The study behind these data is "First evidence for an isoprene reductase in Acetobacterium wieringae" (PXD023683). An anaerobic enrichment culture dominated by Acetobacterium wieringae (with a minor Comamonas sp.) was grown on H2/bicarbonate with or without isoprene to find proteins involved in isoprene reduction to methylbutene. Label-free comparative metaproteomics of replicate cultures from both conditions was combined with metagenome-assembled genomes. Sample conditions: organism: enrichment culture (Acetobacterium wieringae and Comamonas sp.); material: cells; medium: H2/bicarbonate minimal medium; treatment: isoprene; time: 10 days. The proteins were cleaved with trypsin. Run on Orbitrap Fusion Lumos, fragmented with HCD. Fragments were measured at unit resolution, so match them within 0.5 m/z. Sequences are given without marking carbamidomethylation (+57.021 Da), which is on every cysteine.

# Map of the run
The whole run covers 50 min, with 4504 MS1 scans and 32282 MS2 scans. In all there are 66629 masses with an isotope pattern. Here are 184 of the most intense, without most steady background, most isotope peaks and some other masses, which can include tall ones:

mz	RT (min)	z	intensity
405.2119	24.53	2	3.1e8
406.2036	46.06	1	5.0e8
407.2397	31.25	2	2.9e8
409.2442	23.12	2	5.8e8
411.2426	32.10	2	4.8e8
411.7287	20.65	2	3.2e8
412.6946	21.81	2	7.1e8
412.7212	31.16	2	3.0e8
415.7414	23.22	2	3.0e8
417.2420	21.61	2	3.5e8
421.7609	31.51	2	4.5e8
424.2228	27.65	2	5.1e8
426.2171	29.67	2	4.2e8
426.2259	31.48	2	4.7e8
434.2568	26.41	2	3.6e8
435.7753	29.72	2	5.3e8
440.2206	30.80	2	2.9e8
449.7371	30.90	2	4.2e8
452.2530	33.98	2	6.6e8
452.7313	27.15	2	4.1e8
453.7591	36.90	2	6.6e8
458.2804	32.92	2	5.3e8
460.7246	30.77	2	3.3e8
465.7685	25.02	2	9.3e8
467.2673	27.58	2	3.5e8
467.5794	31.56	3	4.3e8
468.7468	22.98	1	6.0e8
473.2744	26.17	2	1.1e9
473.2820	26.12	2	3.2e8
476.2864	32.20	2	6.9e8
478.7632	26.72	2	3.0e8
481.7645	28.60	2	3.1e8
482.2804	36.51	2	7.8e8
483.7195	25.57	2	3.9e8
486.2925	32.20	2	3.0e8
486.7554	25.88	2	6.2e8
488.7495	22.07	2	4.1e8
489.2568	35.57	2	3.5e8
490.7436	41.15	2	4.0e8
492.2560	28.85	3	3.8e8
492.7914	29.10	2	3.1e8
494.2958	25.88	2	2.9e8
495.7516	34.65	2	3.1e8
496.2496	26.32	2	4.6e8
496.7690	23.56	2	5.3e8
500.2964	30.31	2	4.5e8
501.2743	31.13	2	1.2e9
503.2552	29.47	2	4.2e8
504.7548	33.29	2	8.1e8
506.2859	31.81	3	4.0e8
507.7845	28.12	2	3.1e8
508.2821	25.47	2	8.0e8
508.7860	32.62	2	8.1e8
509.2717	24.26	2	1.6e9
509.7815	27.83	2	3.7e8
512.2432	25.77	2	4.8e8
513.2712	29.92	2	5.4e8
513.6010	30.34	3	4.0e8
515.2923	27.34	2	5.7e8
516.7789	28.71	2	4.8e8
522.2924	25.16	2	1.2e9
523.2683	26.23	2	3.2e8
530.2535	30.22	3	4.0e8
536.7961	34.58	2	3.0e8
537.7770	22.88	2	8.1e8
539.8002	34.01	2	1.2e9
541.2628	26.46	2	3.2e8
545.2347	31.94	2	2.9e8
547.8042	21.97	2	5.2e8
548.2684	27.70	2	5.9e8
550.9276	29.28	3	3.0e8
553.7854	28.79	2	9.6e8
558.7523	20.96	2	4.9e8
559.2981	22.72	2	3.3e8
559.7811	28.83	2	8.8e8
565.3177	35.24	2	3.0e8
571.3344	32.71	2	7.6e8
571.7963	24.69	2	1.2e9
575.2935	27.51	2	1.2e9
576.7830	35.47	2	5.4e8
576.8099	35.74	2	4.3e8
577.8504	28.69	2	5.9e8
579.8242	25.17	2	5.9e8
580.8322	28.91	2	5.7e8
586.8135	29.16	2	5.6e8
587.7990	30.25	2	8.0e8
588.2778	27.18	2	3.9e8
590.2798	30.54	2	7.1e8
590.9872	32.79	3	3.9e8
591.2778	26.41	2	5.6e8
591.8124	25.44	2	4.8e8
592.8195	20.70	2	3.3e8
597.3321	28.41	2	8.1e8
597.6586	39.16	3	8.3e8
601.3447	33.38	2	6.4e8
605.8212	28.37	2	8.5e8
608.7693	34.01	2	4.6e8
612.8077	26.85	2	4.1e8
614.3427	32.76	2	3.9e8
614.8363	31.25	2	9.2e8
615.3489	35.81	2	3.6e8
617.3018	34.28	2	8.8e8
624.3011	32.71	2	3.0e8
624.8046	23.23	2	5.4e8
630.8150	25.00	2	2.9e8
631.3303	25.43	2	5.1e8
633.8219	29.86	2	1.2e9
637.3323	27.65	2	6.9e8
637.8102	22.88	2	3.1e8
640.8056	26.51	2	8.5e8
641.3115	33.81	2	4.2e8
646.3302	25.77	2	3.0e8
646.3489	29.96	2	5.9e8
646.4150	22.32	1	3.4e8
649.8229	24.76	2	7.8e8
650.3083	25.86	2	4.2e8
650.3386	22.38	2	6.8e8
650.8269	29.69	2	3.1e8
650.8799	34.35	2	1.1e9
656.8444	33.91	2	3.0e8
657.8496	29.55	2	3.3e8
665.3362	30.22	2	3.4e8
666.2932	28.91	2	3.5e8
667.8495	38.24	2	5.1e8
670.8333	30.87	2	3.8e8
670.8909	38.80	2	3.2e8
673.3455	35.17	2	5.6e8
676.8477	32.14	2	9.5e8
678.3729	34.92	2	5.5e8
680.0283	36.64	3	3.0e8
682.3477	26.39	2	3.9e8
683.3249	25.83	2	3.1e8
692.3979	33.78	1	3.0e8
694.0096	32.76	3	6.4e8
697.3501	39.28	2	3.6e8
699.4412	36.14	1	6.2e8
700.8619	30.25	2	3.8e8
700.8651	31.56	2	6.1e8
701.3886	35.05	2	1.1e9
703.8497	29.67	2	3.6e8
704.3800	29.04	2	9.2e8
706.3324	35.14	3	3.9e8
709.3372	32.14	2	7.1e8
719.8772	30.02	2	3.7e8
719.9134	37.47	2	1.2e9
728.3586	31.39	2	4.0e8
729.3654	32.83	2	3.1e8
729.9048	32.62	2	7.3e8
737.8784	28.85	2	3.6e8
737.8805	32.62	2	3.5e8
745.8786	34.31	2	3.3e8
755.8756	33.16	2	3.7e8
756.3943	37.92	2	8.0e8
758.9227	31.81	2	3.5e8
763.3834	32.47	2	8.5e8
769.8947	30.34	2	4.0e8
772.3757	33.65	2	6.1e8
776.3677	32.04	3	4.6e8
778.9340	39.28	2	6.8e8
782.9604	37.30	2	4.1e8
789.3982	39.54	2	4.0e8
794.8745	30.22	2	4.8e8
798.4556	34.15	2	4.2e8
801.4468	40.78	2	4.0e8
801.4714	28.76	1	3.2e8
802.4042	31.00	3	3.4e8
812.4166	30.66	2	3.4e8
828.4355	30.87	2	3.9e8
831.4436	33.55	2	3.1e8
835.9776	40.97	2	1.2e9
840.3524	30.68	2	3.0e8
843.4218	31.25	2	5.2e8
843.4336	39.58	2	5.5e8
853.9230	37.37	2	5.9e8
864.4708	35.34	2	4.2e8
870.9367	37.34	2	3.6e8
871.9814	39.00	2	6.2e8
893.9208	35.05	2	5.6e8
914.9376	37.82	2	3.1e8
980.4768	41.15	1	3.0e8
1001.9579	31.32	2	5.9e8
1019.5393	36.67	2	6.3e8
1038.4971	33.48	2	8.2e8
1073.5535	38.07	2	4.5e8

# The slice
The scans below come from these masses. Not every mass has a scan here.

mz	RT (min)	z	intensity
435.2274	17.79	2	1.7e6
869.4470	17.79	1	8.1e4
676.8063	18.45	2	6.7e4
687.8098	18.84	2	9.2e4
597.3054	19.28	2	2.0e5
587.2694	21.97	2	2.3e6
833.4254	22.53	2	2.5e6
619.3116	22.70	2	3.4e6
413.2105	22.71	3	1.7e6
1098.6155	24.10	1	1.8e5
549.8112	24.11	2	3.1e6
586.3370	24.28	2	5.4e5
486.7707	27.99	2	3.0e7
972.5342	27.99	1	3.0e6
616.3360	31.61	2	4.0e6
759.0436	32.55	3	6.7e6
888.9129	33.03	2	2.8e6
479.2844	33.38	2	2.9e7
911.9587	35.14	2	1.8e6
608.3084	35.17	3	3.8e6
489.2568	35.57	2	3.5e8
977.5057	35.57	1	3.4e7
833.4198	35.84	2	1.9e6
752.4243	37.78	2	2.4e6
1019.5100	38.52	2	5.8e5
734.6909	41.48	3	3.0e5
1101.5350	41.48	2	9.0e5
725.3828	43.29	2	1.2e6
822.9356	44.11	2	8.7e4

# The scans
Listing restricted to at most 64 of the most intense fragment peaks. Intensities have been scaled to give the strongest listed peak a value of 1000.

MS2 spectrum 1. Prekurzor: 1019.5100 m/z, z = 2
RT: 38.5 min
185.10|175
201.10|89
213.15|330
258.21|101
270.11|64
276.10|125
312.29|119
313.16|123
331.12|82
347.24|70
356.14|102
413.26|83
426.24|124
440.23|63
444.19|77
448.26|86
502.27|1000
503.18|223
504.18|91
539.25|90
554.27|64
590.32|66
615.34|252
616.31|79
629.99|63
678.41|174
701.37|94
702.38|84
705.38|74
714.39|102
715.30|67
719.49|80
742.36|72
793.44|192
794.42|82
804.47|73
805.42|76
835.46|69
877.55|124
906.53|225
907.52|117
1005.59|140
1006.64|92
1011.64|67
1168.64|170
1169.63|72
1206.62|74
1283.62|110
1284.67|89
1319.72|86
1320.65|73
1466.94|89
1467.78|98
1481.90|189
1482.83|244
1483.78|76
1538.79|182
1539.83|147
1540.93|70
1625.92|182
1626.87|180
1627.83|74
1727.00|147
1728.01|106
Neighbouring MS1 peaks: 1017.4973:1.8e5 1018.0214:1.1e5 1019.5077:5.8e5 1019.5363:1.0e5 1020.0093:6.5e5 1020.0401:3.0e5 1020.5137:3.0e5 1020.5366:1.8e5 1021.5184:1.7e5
Ions assigned: {"y2+ +EK": 276.10, "y4+ +PE": 502.27, "y5+ +I": 615.34, "y6+ +V": 714.39, "y7+ +Y": 877.55, "y11+": 1319.72, "y12+ +F": 1466.94, "b4+": 331.12, "b5+ +L": 444.19, "b7+ +QF": 719.49, "y2-H2O+": 258.21, "b3-NH3+": 213.15, "b4-H2O+": 313.16, "b5-H2O+": 426.24, "b6-H2O+": 554.27, "b7-H2O+": 701.37, "a8+": 805.42, "y4+ 13C": 503.18, "y5+ 13C": 616.31, "y11+ 13C": 1320.65, "y12+ 13C": 1467.78}
Plausible peptides:
  N[Deamidated]GGTLQFNSQLYVIPEEK, probability 95%

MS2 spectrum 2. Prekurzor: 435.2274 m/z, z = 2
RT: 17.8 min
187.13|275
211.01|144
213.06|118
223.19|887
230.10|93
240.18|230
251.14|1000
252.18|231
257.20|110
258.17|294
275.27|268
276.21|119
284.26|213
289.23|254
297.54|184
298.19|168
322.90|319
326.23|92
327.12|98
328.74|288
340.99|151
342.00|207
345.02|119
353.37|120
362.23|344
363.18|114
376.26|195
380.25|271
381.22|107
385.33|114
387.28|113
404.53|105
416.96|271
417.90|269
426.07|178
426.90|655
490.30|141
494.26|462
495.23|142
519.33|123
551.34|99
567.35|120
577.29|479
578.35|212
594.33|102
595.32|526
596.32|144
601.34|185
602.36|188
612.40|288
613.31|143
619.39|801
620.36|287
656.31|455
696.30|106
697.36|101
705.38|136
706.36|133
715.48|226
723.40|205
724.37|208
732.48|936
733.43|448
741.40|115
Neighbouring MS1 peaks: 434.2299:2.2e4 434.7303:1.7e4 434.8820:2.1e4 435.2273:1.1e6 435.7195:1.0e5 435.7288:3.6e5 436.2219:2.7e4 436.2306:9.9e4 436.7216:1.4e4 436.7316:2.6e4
Ions assigned: {"y2+ +QK": 275.27, "y3+ +T": 376.26, "y4+ +N": 490.30, "y5+ +E": 619.39, "y6+ +L": 732.48, "b2+ +HL": 251.14, "b3+ +E": 380.25, "b4+ +N": 494.26, "b5+ +T": 595.32, "b6+ +Q": 723.40, "y2-H2O+": 257.20, "y2-NH3+": 258.17, "y5-H2O+": 601.34, "y5-NH3+": 602.36, "b5-H2O+": 577.29, "b6-H2O+": 705.38, "a2+": 223.19, "b3-H2O+ or b6++": 362.23, "b4+ 13C": 495.23, "b5+ 13C": 596.32, "y5+ 13C": 620.36, "y6+ 13C": 733.43}
Plausible peptides:
  HLENTQK, probability 99%

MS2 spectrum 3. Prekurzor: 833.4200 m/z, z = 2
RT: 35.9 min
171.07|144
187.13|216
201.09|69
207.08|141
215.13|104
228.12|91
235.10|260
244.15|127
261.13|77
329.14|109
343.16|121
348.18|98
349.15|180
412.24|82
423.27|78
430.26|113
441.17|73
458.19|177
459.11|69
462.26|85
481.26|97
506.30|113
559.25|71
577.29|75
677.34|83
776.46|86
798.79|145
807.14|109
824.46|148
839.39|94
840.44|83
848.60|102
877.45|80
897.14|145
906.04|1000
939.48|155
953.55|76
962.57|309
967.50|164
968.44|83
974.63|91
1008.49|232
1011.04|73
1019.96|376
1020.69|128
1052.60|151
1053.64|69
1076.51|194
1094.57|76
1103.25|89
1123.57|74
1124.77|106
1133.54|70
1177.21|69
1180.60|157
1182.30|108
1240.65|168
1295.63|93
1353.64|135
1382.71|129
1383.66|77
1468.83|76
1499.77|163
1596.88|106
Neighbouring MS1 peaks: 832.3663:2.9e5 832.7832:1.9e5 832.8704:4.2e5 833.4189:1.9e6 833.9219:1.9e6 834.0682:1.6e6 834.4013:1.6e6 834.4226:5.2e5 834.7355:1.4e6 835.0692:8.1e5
Ions assigned: {"y2+ +NK": 261.13, "y4+ +GY": 481.26, "y8+": 939.48, "y9+ +I": 1052.60, "y10+ +A": 1123.57, "y11+ +G": 1180.60, "y12+ +D": 1295.63, "y13+ +S": 1382.71, "b2+ +LG": 171.07, "y2-NH3+": 244.15, "y9+ 13C": 1053.64, "y13+ 13C": 1383.66}
Plausible peptides:
  LGLSDGAIDTLEGYNK, probability 90%

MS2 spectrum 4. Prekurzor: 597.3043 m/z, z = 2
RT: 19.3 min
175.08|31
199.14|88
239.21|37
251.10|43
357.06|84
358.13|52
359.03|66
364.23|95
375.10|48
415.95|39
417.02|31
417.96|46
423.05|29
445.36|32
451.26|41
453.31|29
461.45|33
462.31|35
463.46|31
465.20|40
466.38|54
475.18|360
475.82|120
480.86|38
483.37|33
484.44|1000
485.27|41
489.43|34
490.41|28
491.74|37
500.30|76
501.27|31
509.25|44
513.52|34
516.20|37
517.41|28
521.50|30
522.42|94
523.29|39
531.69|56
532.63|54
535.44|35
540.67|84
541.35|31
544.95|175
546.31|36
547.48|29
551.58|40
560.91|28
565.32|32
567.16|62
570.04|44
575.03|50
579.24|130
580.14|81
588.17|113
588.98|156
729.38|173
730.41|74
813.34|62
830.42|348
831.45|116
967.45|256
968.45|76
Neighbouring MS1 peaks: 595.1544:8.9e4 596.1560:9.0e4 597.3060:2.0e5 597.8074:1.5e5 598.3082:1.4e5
Ions assigned: {"y1+ +R": 175.08, "y4+ +THS": 500.30, "y6+ +ND": 729.38, "y7+ +T": 830.42, "y8+ +H": 967.45, "y8++": 484.44, "y9++ +I": 540.67, "b3+ +IIH": 364.23, "b5+ +TN": 579.24, "y7-NH3+": 813.34, "y8-H2O++": 475.18, "a2+": 199.14, "precursor-H2O++": 588.17, "y4+ 13C": 501.27, "y6+ 13C": 730.41, "y7+ 13C": 831.45, "y8+ 13C": 968.45}
Plausible peptides:
  IIHTNDTHSR, probability 99%

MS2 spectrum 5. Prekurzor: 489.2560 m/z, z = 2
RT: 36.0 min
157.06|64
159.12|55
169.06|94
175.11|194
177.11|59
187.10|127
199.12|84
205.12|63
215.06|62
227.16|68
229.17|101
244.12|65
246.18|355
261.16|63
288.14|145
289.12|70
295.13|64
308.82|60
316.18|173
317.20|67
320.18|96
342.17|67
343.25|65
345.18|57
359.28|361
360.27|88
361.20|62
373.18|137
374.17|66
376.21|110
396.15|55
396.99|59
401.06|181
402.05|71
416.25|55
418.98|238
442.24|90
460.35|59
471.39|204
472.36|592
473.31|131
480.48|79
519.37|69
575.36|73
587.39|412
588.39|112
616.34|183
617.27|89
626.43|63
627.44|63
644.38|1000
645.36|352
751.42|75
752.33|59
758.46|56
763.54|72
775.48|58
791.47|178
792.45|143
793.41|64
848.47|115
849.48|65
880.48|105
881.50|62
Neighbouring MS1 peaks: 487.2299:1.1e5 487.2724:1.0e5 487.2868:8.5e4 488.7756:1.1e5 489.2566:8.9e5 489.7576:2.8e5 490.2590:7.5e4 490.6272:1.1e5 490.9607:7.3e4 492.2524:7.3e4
Ions assigned: {"y1+ +R": 175.11, "y2+ +A": 246.18, "y3+ +L": 359.28, "y4+ +L": 472.36, "y5+ +D": 587.39, "y6+ +G": 644.38, "y7+ +F": 791.47, "y8+ +G": 848.47, "b2+ +EG": 187.10, "y1-H2O+": 157.06, "y2-NH3+": 229.17, "y3-NH3+": 342.17, "y6-H2O+": 626.43, "y6-NH3+": 627.44, "b2-H2O+": 169.06, "b3-H2O+": 316.18, "b4-H2O+": 373.18, "a2+": 159.12, "y3+ 13C": 360.27, "y4+ 13C": 473.31, "y5+ 13C": 588.39, "y6+ 13C": 645.36, "y8+ 13C": 849.48}
Plausible peptides:
  EGFGDLLAR, probability 99%

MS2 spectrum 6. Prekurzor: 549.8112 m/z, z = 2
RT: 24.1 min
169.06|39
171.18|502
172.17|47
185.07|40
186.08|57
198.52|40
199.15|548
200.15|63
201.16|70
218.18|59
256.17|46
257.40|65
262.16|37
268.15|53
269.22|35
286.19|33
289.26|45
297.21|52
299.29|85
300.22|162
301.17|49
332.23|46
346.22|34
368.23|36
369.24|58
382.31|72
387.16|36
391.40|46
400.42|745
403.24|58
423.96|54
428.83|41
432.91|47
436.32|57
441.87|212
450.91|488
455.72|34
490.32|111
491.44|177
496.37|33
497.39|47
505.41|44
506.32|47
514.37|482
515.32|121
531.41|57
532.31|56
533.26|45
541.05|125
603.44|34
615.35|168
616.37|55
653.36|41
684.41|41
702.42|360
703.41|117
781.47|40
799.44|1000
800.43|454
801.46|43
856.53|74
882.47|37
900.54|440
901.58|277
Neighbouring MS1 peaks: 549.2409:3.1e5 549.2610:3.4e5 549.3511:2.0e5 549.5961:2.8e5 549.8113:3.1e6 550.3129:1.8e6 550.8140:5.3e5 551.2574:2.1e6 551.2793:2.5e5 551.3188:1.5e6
Ions assigned: {"y2+ +AK": 218.18, "y3+ +Q": 346.22, "y5+ +PA": 514.37, "y6+ +T": 615.35, "y7+ +S": 702.42, "y8+ +P": 799.44, "y8++": 400.42, "y9+ +T": 900.54, "y9++": 450.91, "b2+ +VV": 199.15, "b3+ +T": 300.22, "y2-NH3+": 201.16, "y5-NH3+": 497.39, "y6-H2O++": 299.29, "y7-H2O+": 684.41, "y8-H2O+": 781.47, "y9-H2O+": 882.47, "y9-H2O++": 441.87, "y10-H2O++": 491.44, "a2+": 171.18, "a4+": 369.24, "precursor-H2O++": 541.05, "y5+ 13C": 515.32, "y6+ 13C": 616.37, "y7+ 13C": 703.41, "y8+ 13C": 800.43, "y9+ 13C": 901.58}
Plausible peptides:
  VVTPSTPAQAK, probability 99%

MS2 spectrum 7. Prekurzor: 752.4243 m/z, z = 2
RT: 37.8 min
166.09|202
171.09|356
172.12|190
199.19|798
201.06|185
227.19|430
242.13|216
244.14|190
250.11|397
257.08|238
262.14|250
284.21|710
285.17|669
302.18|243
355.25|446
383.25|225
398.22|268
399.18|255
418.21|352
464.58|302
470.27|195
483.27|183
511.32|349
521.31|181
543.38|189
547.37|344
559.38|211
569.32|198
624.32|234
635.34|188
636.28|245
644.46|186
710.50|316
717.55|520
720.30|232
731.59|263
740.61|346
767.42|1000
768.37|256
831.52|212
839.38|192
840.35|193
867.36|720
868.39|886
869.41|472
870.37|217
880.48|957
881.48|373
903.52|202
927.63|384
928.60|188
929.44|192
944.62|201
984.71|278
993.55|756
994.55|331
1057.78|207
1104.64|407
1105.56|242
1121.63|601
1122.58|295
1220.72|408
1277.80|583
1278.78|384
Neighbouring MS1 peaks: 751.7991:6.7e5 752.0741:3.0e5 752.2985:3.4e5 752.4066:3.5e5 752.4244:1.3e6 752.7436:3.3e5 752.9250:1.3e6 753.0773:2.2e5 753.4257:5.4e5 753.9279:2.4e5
Ions assigned: {"y2+ +DK": 262.14, "y4+ +GV": 418.21, "y5+ +E": 547.37, "y6+ +Y": 710.50, "y7+ +G": 767.42, "y8+ +I": 880.48, "y9+ +I": 993.55, "y10+ +Q": 1121.63, "y11+ +V": 1220.72, "y12+ +G": 1277.80, "b2+ +LL": 227.19, "b3+ +G": 284.21, "b4+ +V": 383.25, "b5+ +Q": 511.32, "b6+ +I": 624.32, "y2-H2O+": 244.14, "a2+": 199.19, "a5+": 483.27, "y7+ 13C": 768.37, "y8+ 13C": 881.48, "y9+ 13C": 994.55, "y10+ 13C": 1122.58, "y12+ 13C": 1278.78}
Plausible peptides:
  LLGVQIIGYEGVDK, probability 99%

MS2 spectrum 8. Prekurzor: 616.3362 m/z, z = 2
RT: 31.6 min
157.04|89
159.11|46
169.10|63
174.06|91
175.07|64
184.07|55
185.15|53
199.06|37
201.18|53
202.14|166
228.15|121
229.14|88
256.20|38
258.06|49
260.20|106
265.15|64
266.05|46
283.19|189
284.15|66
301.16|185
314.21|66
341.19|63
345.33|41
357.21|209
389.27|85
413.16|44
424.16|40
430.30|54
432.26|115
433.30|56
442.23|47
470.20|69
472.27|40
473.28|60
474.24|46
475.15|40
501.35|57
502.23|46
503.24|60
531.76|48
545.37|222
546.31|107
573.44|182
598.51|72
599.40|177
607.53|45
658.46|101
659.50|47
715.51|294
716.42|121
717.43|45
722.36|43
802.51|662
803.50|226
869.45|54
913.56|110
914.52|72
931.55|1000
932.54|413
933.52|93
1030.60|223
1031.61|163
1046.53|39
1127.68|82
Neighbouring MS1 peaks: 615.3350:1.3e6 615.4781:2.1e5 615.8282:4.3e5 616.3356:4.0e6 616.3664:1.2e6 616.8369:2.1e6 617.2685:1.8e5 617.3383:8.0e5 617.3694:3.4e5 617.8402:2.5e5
Ions assigned: {"y3+ +VAR": 345.33, "y4+ +S": 432.26, "y5+ +I": 545.37, "y6+ +I": 658.46, "y7+ +G": 715.51, "y8+ +S": 802.51, "y9+ +E": 931.55, "y10+ +V": 1030.60, "b2+ +NS": 202.14, "b3+ +V": 301.16, "b4+ +E": 430.30, "y1-H2O+": 157.04, "y2-H2O+": 228.15, "y9-H2O+": 913.56, "b2-H2O+": 184.07, "b3-H2O+": 283.19, "b4-NH3+": 413.16, "b9-H2O+": 869.45, "a2+": 174.06, "precursor-H2O++": 607.53, "y5+ 13C": 546.31, "y6+ 13C": 659.50, "y7+ 13C": 716.42, "y8+ 13C": 803.50, "y9+ 13C": 932.54, "y10+ 13C": 1031.61}
Plausible peptides:
  NSVESGIISVAR, probability 99%

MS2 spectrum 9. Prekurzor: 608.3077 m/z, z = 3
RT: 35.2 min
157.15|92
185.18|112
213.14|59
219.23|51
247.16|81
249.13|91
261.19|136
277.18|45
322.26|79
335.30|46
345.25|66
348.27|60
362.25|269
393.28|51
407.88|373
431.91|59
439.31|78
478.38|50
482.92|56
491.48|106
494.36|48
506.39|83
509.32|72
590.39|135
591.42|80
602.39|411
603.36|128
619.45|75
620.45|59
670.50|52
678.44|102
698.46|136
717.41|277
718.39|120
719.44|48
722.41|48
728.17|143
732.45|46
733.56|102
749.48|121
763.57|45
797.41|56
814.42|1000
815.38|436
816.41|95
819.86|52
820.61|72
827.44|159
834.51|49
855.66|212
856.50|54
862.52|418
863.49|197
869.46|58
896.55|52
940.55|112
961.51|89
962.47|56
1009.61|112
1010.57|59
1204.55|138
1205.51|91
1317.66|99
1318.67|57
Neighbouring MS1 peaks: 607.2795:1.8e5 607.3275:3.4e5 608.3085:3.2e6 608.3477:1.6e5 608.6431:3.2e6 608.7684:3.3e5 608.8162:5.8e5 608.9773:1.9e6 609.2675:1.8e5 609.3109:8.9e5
Ions assigned: {"y3+ +YTR": 439.31, "y4+ +Y": 602.39, "y5+ +D": 717.41, "y6+ +P": 814.42, "y6++": 407.88, "y7+ +F": 961.51, "y9+ +NE": 1204.55, "y10+ +L": 1317.66, "y11++ +H": 728.17, "y12++ +A": 763.57, "y13++ +L": 819.86, "y14++ +A": 855.66, "b2+ +IA": 185.18, "b5+ +LAH": 506.39, "b6+ +L": 619.45, "b7+ +N": 733.56, "b8+ +E": 862.52, "b8++": 431.91, "b9+ +F": 1009.61, "y6-NH3+": 797.41, "a5+": 478.38, "a2+ or y1-H2O+": 157.15, "y4+ 13C": 603.36, "y5+ 13C": 718.39, "y6+ 13C": 815.38, "b8+ 13C": 863.49, "y7+ 13C": 962.47, "b9+ 13C": 1010.57, "y9+ 13C": 1205.51, "y10+ 13C": 1318.67}
Plausible peptides:
  IALAHLNEFPDYYTR, probability 99%

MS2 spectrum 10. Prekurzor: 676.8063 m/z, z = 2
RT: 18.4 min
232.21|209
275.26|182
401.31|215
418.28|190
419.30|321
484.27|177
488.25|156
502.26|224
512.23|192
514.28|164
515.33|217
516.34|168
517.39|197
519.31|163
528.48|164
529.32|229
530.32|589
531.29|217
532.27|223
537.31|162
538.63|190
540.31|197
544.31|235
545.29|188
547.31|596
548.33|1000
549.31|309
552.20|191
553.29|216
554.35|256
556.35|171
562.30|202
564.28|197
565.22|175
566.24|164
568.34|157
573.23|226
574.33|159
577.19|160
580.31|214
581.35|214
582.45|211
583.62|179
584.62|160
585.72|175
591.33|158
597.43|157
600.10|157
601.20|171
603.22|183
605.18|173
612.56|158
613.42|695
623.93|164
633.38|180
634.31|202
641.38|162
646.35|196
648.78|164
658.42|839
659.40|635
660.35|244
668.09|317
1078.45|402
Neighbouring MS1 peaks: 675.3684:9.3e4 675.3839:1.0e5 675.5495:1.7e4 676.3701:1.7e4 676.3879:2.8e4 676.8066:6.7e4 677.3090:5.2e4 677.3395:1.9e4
Ions assigned: -
Plausible peptides: no confident match

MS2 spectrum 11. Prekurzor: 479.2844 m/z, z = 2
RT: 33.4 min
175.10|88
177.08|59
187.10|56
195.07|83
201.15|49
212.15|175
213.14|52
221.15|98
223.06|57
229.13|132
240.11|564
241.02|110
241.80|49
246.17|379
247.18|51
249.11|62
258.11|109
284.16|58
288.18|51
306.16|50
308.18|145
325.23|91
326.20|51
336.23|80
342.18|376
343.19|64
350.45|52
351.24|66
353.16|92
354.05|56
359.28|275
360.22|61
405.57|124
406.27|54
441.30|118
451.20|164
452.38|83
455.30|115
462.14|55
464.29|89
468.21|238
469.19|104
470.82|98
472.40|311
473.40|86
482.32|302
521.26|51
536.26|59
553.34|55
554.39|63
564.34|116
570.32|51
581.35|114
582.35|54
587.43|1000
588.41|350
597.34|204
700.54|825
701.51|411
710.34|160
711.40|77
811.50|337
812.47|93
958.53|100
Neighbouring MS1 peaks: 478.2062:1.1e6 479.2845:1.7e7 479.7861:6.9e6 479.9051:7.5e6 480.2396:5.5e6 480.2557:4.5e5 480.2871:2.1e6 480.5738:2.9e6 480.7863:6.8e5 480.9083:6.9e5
Ions assigned: {"y2+ +VK": 246.17, "y3+ +L": 359.28, "y4+ +L": 472.40, "y5+ +D": 587.43, "y6+ +I": 700.54, "b2+ +EQ": 258.11, "b7+": 811.50, "y2-NH3+": 229.13, "y5-NH3+": 570.32, "b2-H2O+": 240.11, "b3-H2O+": 353.16, "b4-H2O+": 468.21, "b5-H2O+": 581.35, "y3+ 13C": 360.22, "y4+ 13C": 473.40, "y5+ 13C": 588.41, "y6+ 13C": 701.51, "b7+ 13C": 812.47}
Plausible peptides:
  EQIDLLVK, probability 98%

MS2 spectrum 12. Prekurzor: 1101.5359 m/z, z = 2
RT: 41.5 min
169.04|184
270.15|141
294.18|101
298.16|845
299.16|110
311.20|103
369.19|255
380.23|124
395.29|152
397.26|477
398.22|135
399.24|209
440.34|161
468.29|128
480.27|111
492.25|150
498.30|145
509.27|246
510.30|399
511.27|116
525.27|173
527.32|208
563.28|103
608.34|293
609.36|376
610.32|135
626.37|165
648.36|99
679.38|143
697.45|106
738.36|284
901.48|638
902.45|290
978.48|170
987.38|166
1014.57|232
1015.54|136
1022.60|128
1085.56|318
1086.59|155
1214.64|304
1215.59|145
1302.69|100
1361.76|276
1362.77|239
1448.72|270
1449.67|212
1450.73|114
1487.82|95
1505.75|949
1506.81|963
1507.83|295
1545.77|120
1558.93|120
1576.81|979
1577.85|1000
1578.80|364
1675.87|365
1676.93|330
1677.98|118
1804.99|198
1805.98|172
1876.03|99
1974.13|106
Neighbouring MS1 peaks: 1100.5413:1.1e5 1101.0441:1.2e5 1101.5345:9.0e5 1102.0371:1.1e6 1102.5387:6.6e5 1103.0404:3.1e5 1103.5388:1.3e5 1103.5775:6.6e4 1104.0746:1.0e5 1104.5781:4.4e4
Ions assigned: {"y2+ +FK": 294.18, "y3+ +T": 395.29, "y4+ +D": 510.30, "y5+ +V": 609.36, "y6+ +E": 738.36, "y7+ +Y": 901.48, "y8+ +I": 1014.57, "y9+ +A": 1085.56, "y10+ +E": 1214.64, "y11+ +F": 1361.76, "y12+ +S": 1448.72, "y13+ +G": 1505.75, "y14+ +A": 1576.81, "y15+ +V": 1675.87, "y16+ +E": 1804.99, "y17+ +A": 1876.03, "b5+": 398.22, "b6+ +E": 527.32, "b7+ +V": 626.37, "b8+ +A": 697.45, "y4-H2O+": 492.25, "y13-H2O+": 1487.82, "b5-H2O+": 380.23, "b6-H2O+": 509.27, "b7-H2O+": 608.34, "b8-H2O+": 679.38, "y4+ 13C": 511.27, "y5+ 13C": 610.32, "y7+ 13C": 902.45, "y8+ 13C": 1015.54, "y9+ 13C": 1086.59, "y10+ 13C": 1215.59, "y11+ 13C": 1362.77, "y12+ 13C": 1449.67, "y13+ 13C": 1506.81, "y14+ 13C": 1577.85, "y15+ 13C": 1676.93, "y16+ 13C": 1805.98}
Plausible peptides:
  GATPAEVAGSFEAIYEVDTFK, probability 99%

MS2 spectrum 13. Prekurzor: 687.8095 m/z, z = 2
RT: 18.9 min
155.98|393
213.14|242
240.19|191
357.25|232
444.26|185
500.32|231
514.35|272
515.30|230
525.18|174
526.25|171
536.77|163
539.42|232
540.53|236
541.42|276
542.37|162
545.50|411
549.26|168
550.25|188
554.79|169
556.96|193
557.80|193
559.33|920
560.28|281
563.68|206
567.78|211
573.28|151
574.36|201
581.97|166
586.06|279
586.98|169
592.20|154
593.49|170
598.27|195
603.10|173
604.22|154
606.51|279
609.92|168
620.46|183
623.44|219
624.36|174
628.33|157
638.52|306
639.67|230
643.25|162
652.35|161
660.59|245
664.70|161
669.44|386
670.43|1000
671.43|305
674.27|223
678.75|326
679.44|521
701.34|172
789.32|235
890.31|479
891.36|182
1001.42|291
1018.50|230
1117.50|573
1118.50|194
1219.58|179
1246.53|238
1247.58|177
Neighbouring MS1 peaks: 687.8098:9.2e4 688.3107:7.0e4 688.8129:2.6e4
Ions assigned: {"y1+ +H": 155.98, "y2+ +G": 213.14, "y5+ +GSS": 444.26, "y6+ +T": 545.50, "y7+ +E": 674.27, "y8+ +D": 789.32, "y9+ +T": 890.31, "y10+ +Q": 1018.50, "y11+ +V": 1117.50, "y11++": 559.33, "y12+ +E": 1246.53, "b3+ +KEV": 357.25, "b6+ +QTD": 701.34, "b11++": 581.97, "b12+ +G": 1219.58, "y10-NH3+": 1001.42, "b2-H2O+": 240.19, "precursor-H2O++": 678.75, "y9+ 13C": 891.36, "y11+ 13C": 1118.50, "y12+ 13C": 1247.58}
Plausible peptides:
  KEVQTDETGSSGH, probability 99%

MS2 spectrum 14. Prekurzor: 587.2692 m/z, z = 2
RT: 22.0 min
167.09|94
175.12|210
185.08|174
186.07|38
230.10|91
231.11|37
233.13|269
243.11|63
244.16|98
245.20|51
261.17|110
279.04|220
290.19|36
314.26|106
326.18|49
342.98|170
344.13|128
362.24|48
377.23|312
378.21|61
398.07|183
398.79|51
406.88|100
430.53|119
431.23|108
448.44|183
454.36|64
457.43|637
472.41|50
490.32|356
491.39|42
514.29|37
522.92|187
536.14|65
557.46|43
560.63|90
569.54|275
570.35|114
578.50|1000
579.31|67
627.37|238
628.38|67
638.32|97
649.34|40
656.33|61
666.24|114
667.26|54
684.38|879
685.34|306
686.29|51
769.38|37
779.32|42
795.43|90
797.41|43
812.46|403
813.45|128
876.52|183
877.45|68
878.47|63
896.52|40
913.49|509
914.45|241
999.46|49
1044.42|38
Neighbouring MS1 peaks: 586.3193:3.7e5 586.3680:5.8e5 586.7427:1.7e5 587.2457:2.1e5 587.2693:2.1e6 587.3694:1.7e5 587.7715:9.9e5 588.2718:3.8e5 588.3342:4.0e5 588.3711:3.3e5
Ions assigned: {"y1+ +R": 175.12, "y2+ +D": 290.19, "y3+ +S": 377.23, "y4+ +L": 490.32, "y5+ +H": 627.37, "y5++": 314.26, "y6+ +G": 684.38, "y7+ +Q": 812.46, "y7++": 406.88, "y8+ +T": 913.49, "y8++": 457.43, "y9+ +M": 1044.42, "y9++": 522.92, "b2+ +EM": 261.17, "b3+ +T": 362.24, "b7+": 797.41, "b9+ +SD": 999.46, "y7-NH3+": 795.43, "y8-NH3+": 896.52, "y8-H2O++": 448.44, "b2-H2O+": 243.11, "b2-NH3+": 244.16, "b6-H2O+": 666.24, "b7-H2O+": 779.32, "a2+": 233.13, "a6+": 656.33, "a7+": 769.38, "y6++ or b6++": 342.98, "precursor-H2O++": 578.50, "y3+ 13C": 378.21, "y4+ 13C": 491.39, "y5+ 13C": 628.38, "y6+ 13C": 685.34, "y7+ 13C": 813.45, "y8+ 13C": 914.45}
Plausible peptides:
  EMTQGHLSDR, probability 99%

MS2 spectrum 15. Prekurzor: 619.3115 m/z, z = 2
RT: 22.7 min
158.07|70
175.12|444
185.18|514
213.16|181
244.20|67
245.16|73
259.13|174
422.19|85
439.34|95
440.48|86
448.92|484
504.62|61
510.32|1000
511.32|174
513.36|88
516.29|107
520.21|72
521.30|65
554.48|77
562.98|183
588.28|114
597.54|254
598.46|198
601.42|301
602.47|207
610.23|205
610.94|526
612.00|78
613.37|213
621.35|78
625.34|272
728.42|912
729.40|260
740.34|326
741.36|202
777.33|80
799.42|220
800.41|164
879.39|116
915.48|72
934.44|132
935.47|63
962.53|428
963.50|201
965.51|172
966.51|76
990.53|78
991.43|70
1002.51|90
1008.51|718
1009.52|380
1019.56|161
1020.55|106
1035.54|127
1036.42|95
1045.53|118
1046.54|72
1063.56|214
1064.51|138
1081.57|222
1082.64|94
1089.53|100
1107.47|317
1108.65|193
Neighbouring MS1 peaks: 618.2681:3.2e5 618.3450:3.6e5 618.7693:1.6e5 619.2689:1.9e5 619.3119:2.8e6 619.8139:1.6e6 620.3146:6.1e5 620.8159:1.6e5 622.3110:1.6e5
Ions assigned: {"y1+ +R": 175.12, "y3+ +YT": 439.34, "y4+ +A": 510.32, "y5+ +D": 625.34, "y6+ +D": 740.34, "y7++ +R": 448.92, "y8++ +E": 513.36, "y9++ +V": 562.98, "b2+ +IV": 213.16, "b5+ +ERD": 613.37, "b6+ +D": 728.42, "b7+ +A": 799.42, "b8+ +Y": 962.53, "b9+ +T": 1063.56, "y1-NH3+": 158.07, "y2-NH3+": 259.13, "y3-NH3+": 422.19, "y8-NH3+": 1008.51, "b9-H2O+": 1045.53, "a2+": 185.18, "a9+": 1035.54, "precursor-H2O++": 610.23, "y4+ 13C": 511.32, "b6+ 13C": 729.40, "y6+ 13C": 741.36, "b8+ 13C": 963.50, "y8-NH3+ 13C": 1009.52, "b9+ 13C": 1064.51}
Plausible peptides:
  IVERDDAYTR, probability 99%

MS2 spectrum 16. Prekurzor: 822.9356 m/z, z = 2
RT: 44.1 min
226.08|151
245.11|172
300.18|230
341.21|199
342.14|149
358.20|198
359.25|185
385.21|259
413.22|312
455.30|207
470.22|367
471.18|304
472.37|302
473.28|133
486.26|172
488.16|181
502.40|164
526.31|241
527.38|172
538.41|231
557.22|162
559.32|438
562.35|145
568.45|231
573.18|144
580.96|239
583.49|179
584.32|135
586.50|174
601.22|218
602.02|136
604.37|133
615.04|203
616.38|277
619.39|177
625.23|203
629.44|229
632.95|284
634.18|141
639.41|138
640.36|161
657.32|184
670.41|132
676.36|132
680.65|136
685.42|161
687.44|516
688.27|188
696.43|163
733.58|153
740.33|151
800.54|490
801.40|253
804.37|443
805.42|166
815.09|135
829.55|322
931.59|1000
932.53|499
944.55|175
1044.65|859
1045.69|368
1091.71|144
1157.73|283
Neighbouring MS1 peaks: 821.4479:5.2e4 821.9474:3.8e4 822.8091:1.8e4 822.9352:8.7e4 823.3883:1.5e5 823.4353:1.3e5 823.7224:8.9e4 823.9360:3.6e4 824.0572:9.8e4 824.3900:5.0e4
Ions assigned: {"y4+": 502.40, "y5+ +N": 616.38, "y6+ +A": 687.44, "y7+ +L": 800.54, "y8+ +M": 931.59, "y9+ +I": 1044.65, "y10+ +L": 1157.73, "b4+": 488.16, "b5+ +L": 601.22, "y6-NH3+": 670.41, "b2-H2O+": 226.08, "b3-H2O+": 341.21, "b4-H2O+": 470.22, "b6-H2O+": 696.43, "a5+": 573.18, "y6+ 13C": 688.27, "y7+ 13C": 801.40, "y8+ 13C": 932.53, "y9+ 13C": 1045.69}
Plausible peptides:
  ENDELIMLANTIIR, probability 99%

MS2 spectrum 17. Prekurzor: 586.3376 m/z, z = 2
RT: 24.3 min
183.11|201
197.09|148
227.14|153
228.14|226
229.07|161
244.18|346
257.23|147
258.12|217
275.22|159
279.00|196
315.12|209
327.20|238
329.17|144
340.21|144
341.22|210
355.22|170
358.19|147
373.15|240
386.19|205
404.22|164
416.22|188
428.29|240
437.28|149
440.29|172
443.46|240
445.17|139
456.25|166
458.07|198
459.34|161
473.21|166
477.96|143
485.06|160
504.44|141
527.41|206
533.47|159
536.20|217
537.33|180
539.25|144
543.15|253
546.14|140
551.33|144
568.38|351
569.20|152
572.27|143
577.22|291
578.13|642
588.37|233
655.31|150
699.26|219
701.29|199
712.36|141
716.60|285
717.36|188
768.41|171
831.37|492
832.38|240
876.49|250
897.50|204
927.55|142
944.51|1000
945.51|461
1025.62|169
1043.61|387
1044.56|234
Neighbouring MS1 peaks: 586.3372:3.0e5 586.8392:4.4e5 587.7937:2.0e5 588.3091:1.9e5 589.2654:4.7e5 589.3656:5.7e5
Ions assigned: {"y2+ +QK": 275.22, "y3+ +E": 404.22, "y5+ +AI": 588.37, "y7+ +DQ": 831.37, "y7++": 416.22, "y8+ +I": 944.51, "y9+ +V": 1043.61, "b2+ +KV": 228.14, "b3+ +I": 341.22, "b4+ +D": 456.25, "b6+ +QA": 655.31, "b7+ +I": 768.41, "b8+ +E": 897.50, "b9+ +Q": 1025.62, "y2-NH3+": 258.12, "y3-H2O+": 386.19, "a4+": 428.29, "precursor-H2O++": 577.22, "y7+ 13C": 832.38, "y8+ 13C": 945.51, "y9+ 13C": 1044.56}
Plausible peptides:
  KVIDQAIEQK, probability 99%

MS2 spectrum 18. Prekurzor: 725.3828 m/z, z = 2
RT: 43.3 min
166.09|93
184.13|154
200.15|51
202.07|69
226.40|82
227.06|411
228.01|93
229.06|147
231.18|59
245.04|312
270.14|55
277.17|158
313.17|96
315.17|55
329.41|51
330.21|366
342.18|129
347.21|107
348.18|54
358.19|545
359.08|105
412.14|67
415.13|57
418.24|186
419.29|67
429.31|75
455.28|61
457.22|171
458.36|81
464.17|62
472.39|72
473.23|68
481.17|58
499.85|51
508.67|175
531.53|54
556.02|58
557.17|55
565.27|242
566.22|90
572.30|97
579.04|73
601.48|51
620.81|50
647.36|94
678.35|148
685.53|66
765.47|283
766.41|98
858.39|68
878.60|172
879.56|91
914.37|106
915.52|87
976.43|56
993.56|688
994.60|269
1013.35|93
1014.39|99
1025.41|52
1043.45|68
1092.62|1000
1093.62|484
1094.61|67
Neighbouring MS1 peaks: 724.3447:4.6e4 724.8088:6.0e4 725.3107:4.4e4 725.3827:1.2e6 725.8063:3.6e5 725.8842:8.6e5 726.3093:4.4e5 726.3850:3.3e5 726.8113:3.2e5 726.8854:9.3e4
Ions assigned: {"y3+ +AEK": 347.21, "y4+ +A": 418.24, "y5+ +F": 565.27, "y6+ +L": 678.35, "y7+ +S": 765.47, "y8+ +L": 878.60, "y9+ +D": 993.56, "y10+ +V": 1092.62, "b2+ +[Carbamyl]-SN": 245.04, "b3+ +I": 358.19, "b4+ +V": 457.22, "b5+ +D": 572.30, "y9-NH3+": 976.43, "b2-H2O+": 227.06, "a3+": 330.21, "a4+": 429.31, "b3+ 13C": 359.08, "y4+ 13C": 419.29, "y5+ 13C": 566.22, "y7+ 13C": 766.41, "y8+ 13C": 879.56, "y9+ 13C": 994.60, "y10+ 13C": 1093.62}
Plausible peptides:
  [Carbamyl]-SNIVDLSLFAAEK, probability 90%

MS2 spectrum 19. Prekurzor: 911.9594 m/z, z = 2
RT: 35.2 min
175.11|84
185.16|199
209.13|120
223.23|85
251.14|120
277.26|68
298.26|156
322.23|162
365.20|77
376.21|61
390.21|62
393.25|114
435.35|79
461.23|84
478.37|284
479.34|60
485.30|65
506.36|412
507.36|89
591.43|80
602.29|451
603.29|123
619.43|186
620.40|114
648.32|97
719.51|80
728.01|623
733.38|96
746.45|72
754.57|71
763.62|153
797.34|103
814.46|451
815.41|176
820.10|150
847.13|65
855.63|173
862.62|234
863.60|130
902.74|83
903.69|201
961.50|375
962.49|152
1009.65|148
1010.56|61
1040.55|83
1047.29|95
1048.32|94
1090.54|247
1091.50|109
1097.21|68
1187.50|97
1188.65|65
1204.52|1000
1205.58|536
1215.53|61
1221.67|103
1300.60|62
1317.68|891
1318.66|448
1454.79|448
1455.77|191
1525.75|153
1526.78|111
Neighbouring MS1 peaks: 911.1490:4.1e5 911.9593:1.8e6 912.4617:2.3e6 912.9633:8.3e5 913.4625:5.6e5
Same neutral mass as scan 9, in a different charge state and at about the same time. Recurring here: scan 9's y6+, y7+, y9+, y10+, y11++, y12++, y13++ and y14++.
Ions assigned: {"y1+ +R": 175.11, "y4+ +YYT": 602.29, "y6+ +PD": 814.46, "y7+ +F": 961.50, "y8+ +E": 1090.54, "y9+ +N": 1204.52, "y10+ +L": 1317.68, "y11+ +H": 1454.79, "y11++": 728.01, "y12+ +A": 1525.75, "y12++": 763.62, "y13++ +L": 820.10, "y14++ +A": 855.63, "b2+ +IA": 185.16, "b3+ +L": 298.26, "b5+ +AH": 506.36, "b6+ +L": 619.43, "b7+ +N": 733.38, "b8+ +E": 862.62, "b9+ +F": 1009.65, "b11+ +PD": 1221.67, "y6-NH3+": 797.34, "y9-NH3+": 1187.50, "y10-NH3+": 1300.60, "y12-H2O++": 754.57, "a5+": 478.37, "a6+": 591.43, "b5+ 13C": 507.36, "y4+ 13C": 603.29, "y6+ 13C": 815.41, "b8+ 13C": 863.60, "y7+ 13C": 962.49, "b9+ 13C": 1010.56, "y8+ 13C": 1091.50, "y9-NH3+ 13C": 1188.65, "y9+ 13C": 1205.58, "y10+ 13C": 1318.66, "y11+ 13C": 1455.77, "y12+ 13C": 1526.78}
Plausible peptides:
  IALAHLNEFPDYYTR, probability 99%

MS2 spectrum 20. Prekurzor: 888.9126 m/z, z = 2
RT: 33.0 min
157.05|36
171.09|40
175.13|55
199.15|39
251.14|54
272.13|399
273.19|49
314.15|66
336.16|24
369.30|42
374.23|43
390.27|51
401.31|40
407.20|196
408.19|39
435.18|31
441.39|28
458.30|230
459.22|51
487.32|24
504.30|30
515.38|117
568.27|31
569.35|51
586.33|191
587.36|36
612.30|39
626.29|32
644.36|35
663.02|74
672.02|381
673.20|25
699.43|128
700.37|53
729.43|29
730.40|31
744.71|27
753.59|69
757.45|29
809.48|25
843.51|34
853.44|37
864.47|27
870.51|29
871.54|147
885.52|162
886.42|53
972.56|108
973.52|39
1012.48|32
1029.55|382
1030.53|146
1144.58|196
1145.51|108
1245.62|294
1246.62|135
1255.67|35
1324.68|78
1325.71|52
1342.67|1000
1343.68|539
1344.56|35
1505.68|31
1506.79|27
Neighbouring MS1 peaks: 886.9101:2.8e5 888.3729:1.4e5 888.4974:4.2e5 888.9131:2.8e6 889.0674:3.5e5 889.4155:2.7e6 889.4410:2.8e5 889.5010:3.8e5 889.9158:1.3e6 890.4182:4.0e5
Ions assigned: {"y1+ +R": 175.13, "y3+ +PE": 401.31, "y4+ +G": 458.30, "y5+ +Q": 586.33, "y6+ +I": 699.43, "y7+ +W": 885.52, "y8+ +S": 972.56, "y9+ +G": 1029.55, "y9++": 515.38, "y10+ +D": 1144.58, "y11+ +T": 1245.62, "y12+ +P": 1342.67, "y12++": 672.02, "y13+ +Y": 1505.68, "y13++": 753.59, "b2+ +VG": 157.05, "b3+ +D": 272.13, "b4+ +Y": 435.18, "y5-H2O+": 568.27, "y5-NH3+": 569.35, "y9-NH3+": 1012.48, "y12-H2O+": 1324.68, "b7-H2O+": 730.40, "a4+": 407.20, "a5+": 504.30, "a9+": 864.47, "y4+ 13C": 459.22, "y5+ 13C": 587.36, "y6+ 13C": 700.37, "y7+ 13C": 886.42, "y8+ 13C": 973.52, "y9+ 13C": 1030.53, "y10+ 13C": 1145.51, "y11+ 13C": 1246.62, "y12+ 13C": 1343.68, "y13+ 13C": 1506.79}
Plausible peptides:
  VGDYPTDGSWIQGPER, probability 99%

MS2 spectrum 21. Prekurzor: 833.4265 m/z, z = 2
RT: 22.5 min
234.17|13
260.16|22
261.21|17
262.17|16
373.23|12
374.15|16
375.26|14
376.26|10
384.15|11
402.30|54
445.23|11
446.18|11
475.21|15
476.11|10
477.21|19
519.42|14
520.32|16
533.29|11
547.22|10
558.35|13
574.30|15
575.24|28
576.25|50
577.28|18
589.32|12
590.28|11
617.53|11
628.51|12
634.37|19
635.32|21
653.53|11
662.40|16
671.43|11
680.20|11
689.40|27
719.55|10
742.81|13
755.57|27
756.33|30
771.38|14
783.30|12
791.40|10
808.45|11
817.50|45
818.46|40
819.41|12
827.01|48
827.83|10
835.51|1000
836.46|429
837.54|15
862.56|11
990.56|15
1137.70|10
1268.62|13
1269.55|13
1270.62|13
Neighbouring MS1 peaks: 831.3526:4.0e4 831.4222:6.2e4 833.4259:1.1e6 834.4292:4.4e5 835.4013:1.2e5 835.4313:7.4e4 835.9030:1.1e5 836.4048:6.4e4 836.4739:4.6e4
Ions assigned: -
Plausible peptides: no confident match

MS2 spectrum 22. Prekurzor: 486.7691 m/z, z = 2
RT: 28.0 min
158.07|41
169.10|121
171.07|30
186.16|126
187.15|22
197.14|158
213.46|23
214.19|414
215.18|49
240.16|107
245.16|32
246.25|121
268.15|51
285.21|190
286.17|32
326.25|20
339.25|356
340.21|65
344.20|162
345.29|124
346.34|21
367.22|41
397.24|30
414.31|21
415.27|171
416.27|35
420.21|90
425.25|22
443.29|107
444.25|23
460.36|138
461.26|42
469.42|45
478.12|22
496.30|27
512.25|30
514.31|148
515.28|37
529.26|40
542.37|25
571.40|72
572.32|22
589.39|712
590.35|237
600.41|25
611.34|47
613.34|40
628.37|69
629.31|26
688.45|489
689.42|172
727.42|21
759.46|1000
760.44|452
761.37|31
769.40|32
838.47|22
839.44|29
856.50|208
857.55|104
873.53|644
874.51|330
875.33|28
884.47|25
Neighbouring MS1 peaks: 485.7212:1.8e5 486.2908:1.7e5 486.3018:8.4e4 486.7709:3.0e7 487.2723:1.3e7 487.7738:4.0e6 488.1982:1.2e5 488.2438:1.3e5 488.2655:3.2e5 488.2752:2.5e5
Ions assigned: {"y2+ +VK": 246.25, "y3+ +V": 345.29, "y4+ +D": 460.36, "y5+ +E": 589.39, "y6+ +V": 688.45, "y7+ +A": 759.46, "y8+ +N": 873.53, "b2+ +VN": 214.19, "b3+ +A": 285.21, "b6+ +VED": 628.37, "b7+ +V": 727.42, "y4-NH3+": 443.29, "y5-H2O+": 571.40, "y8-NH3+": 856.50, "b2-NH3+": 197.14, "b3-NH3+": 268.15, "b4-NH3+": 367.22, "b5-NH3+": 496.30, "b6-NH3+": 611.34, "a2+": 186.16, "a6+": 600.41, "y4-NH3+ 13C": 444.25, "y4+ 13C": 461.26, "y5+ 13C": 590.35, "b6+ 13C": 629.31, "y6+ 13C": 689.42, "y7+ 13C": 760.44, "y8-NH3+ 13C": 857.55, "y8+ 13C": 874.51}
Plausible peptides:
  VNAVEDVVK, probability 90%

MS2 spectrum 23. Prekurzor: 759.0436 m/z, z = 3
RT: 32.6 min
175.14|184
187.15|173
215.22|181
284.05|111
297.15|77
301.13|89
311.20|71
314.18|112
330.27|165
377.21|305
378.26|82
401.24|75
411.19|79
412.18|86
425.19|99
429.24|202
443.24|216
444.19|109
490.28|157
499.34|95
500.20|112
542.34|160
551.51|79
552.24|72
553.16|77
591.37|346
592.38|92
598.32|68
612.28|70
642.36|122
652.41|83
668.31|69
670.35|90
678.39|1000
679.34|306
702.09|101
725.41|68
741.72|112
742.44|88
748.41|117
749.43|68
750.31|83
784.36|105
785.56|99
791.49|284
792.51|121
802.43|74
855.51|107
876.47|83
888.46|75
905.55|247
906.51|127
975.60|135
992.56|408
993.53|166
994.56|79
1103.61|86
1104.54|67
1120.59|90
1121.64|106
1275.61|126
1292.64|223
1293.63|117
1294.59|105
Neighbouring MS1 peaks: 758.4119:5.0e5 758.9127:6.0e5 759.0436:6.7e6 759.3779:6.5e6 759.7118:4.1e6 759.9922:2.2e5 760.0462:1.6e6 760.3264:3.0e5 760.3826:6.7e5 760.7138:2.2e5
Ions assigned: {"y1+ +R": 175.14, "y3+ +SD": 377.21, "y4+ +I": 490.28, "y5+ +T": 591.37, "y6+ +S": 678.39, "y7+ +L": 791.49, "y8+ +N": 905.55, "y9+ +S": 992.56, "y10+ +Q": 1120.59, "y12+ +GD": 1292.64, "b2+ +IT": 215.22, "b4+ +LD": 443.24, "b5+ +V": 542.34, "b6+ +Q": 670.35, "b7+ +N": 784.36, "b8+ +A": 855.51, "b12++": 642.36, "y8-NH3+": 888.46, "y9-NH3+": 975.60, "y10-NH3+": 1103.61, "y12-NH3+": 1275.61, "b3-NH3+": 311.20, "b4-H2O+": 425.19, "b6-H2O+": 652.41, "a2+": 187.15, "y3+ 13C": 378.26, "y5+ 13C": 592.38, "y6+ 13C": 679.34, "y7+ 13C": 792.51, "y8+ 13C": 906.51, "y10-NH3+ 13C": 1104.54, "y12+ 13C": 1293.63}
Plausible peptides:
  ITLDVQNAQGDQSNLSTISDR, probability 99%

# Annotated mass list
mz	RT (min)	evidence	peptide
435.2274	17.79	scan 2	HLENTQK
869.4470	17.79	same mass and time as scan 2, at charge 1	HLENTQK
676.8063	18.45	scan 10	unassigned
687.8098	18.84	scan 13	KEVQTDETGSSGH
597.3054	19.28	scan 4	IIHTNDTHSR
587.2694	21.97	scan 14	EMTQGHLSDR
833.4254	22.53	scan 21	unassigned
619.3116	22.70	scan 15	IVERDDAYTR
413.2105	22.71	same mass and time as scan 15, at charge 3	IVERDDAYTR
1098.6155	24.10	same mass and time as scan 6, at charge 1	VVTPSTPAQAK
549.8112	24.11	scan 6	VVTPSTPAQAK
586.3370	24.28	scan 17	KVIDQAIEQK
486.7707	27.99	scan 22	VNAVEDVVK
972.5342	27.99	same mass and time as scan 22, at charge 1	VNAVEDVVK
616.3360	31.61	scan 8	NSVESGIISVAR
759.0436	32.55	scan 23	ITLDVQNAQGDQSNLSTISDR
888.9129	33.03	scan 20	VGDYPTDGSWIQGPER
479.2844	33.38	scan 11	EQIDLLVK
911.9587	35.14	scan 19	IALAHLNEFPDYYTR
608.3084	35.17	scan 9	IALAHLNEFPDYYTR
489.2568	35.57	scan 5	EGFGDLLAR
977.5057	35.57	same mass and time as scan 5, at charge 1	EGFGDLLAR
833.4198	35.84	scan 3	LGLSDGAIDTLEGYNK
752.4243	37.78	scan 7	LLGVQIIGYEGVDK
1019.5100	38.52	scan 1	N[Deamidated]GGTLQFNSQLYVIPEEK
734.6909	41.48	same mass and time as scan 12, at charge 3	GATPAEVAGSFEAIYEVDTFK
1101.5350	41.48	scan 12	GATPAEVAGSFEAIYEVDTFK
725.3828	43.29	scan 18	[Carbamyl]-SNIVDLSLFAAEK
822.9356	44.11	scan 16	ENDELIMLANTIIR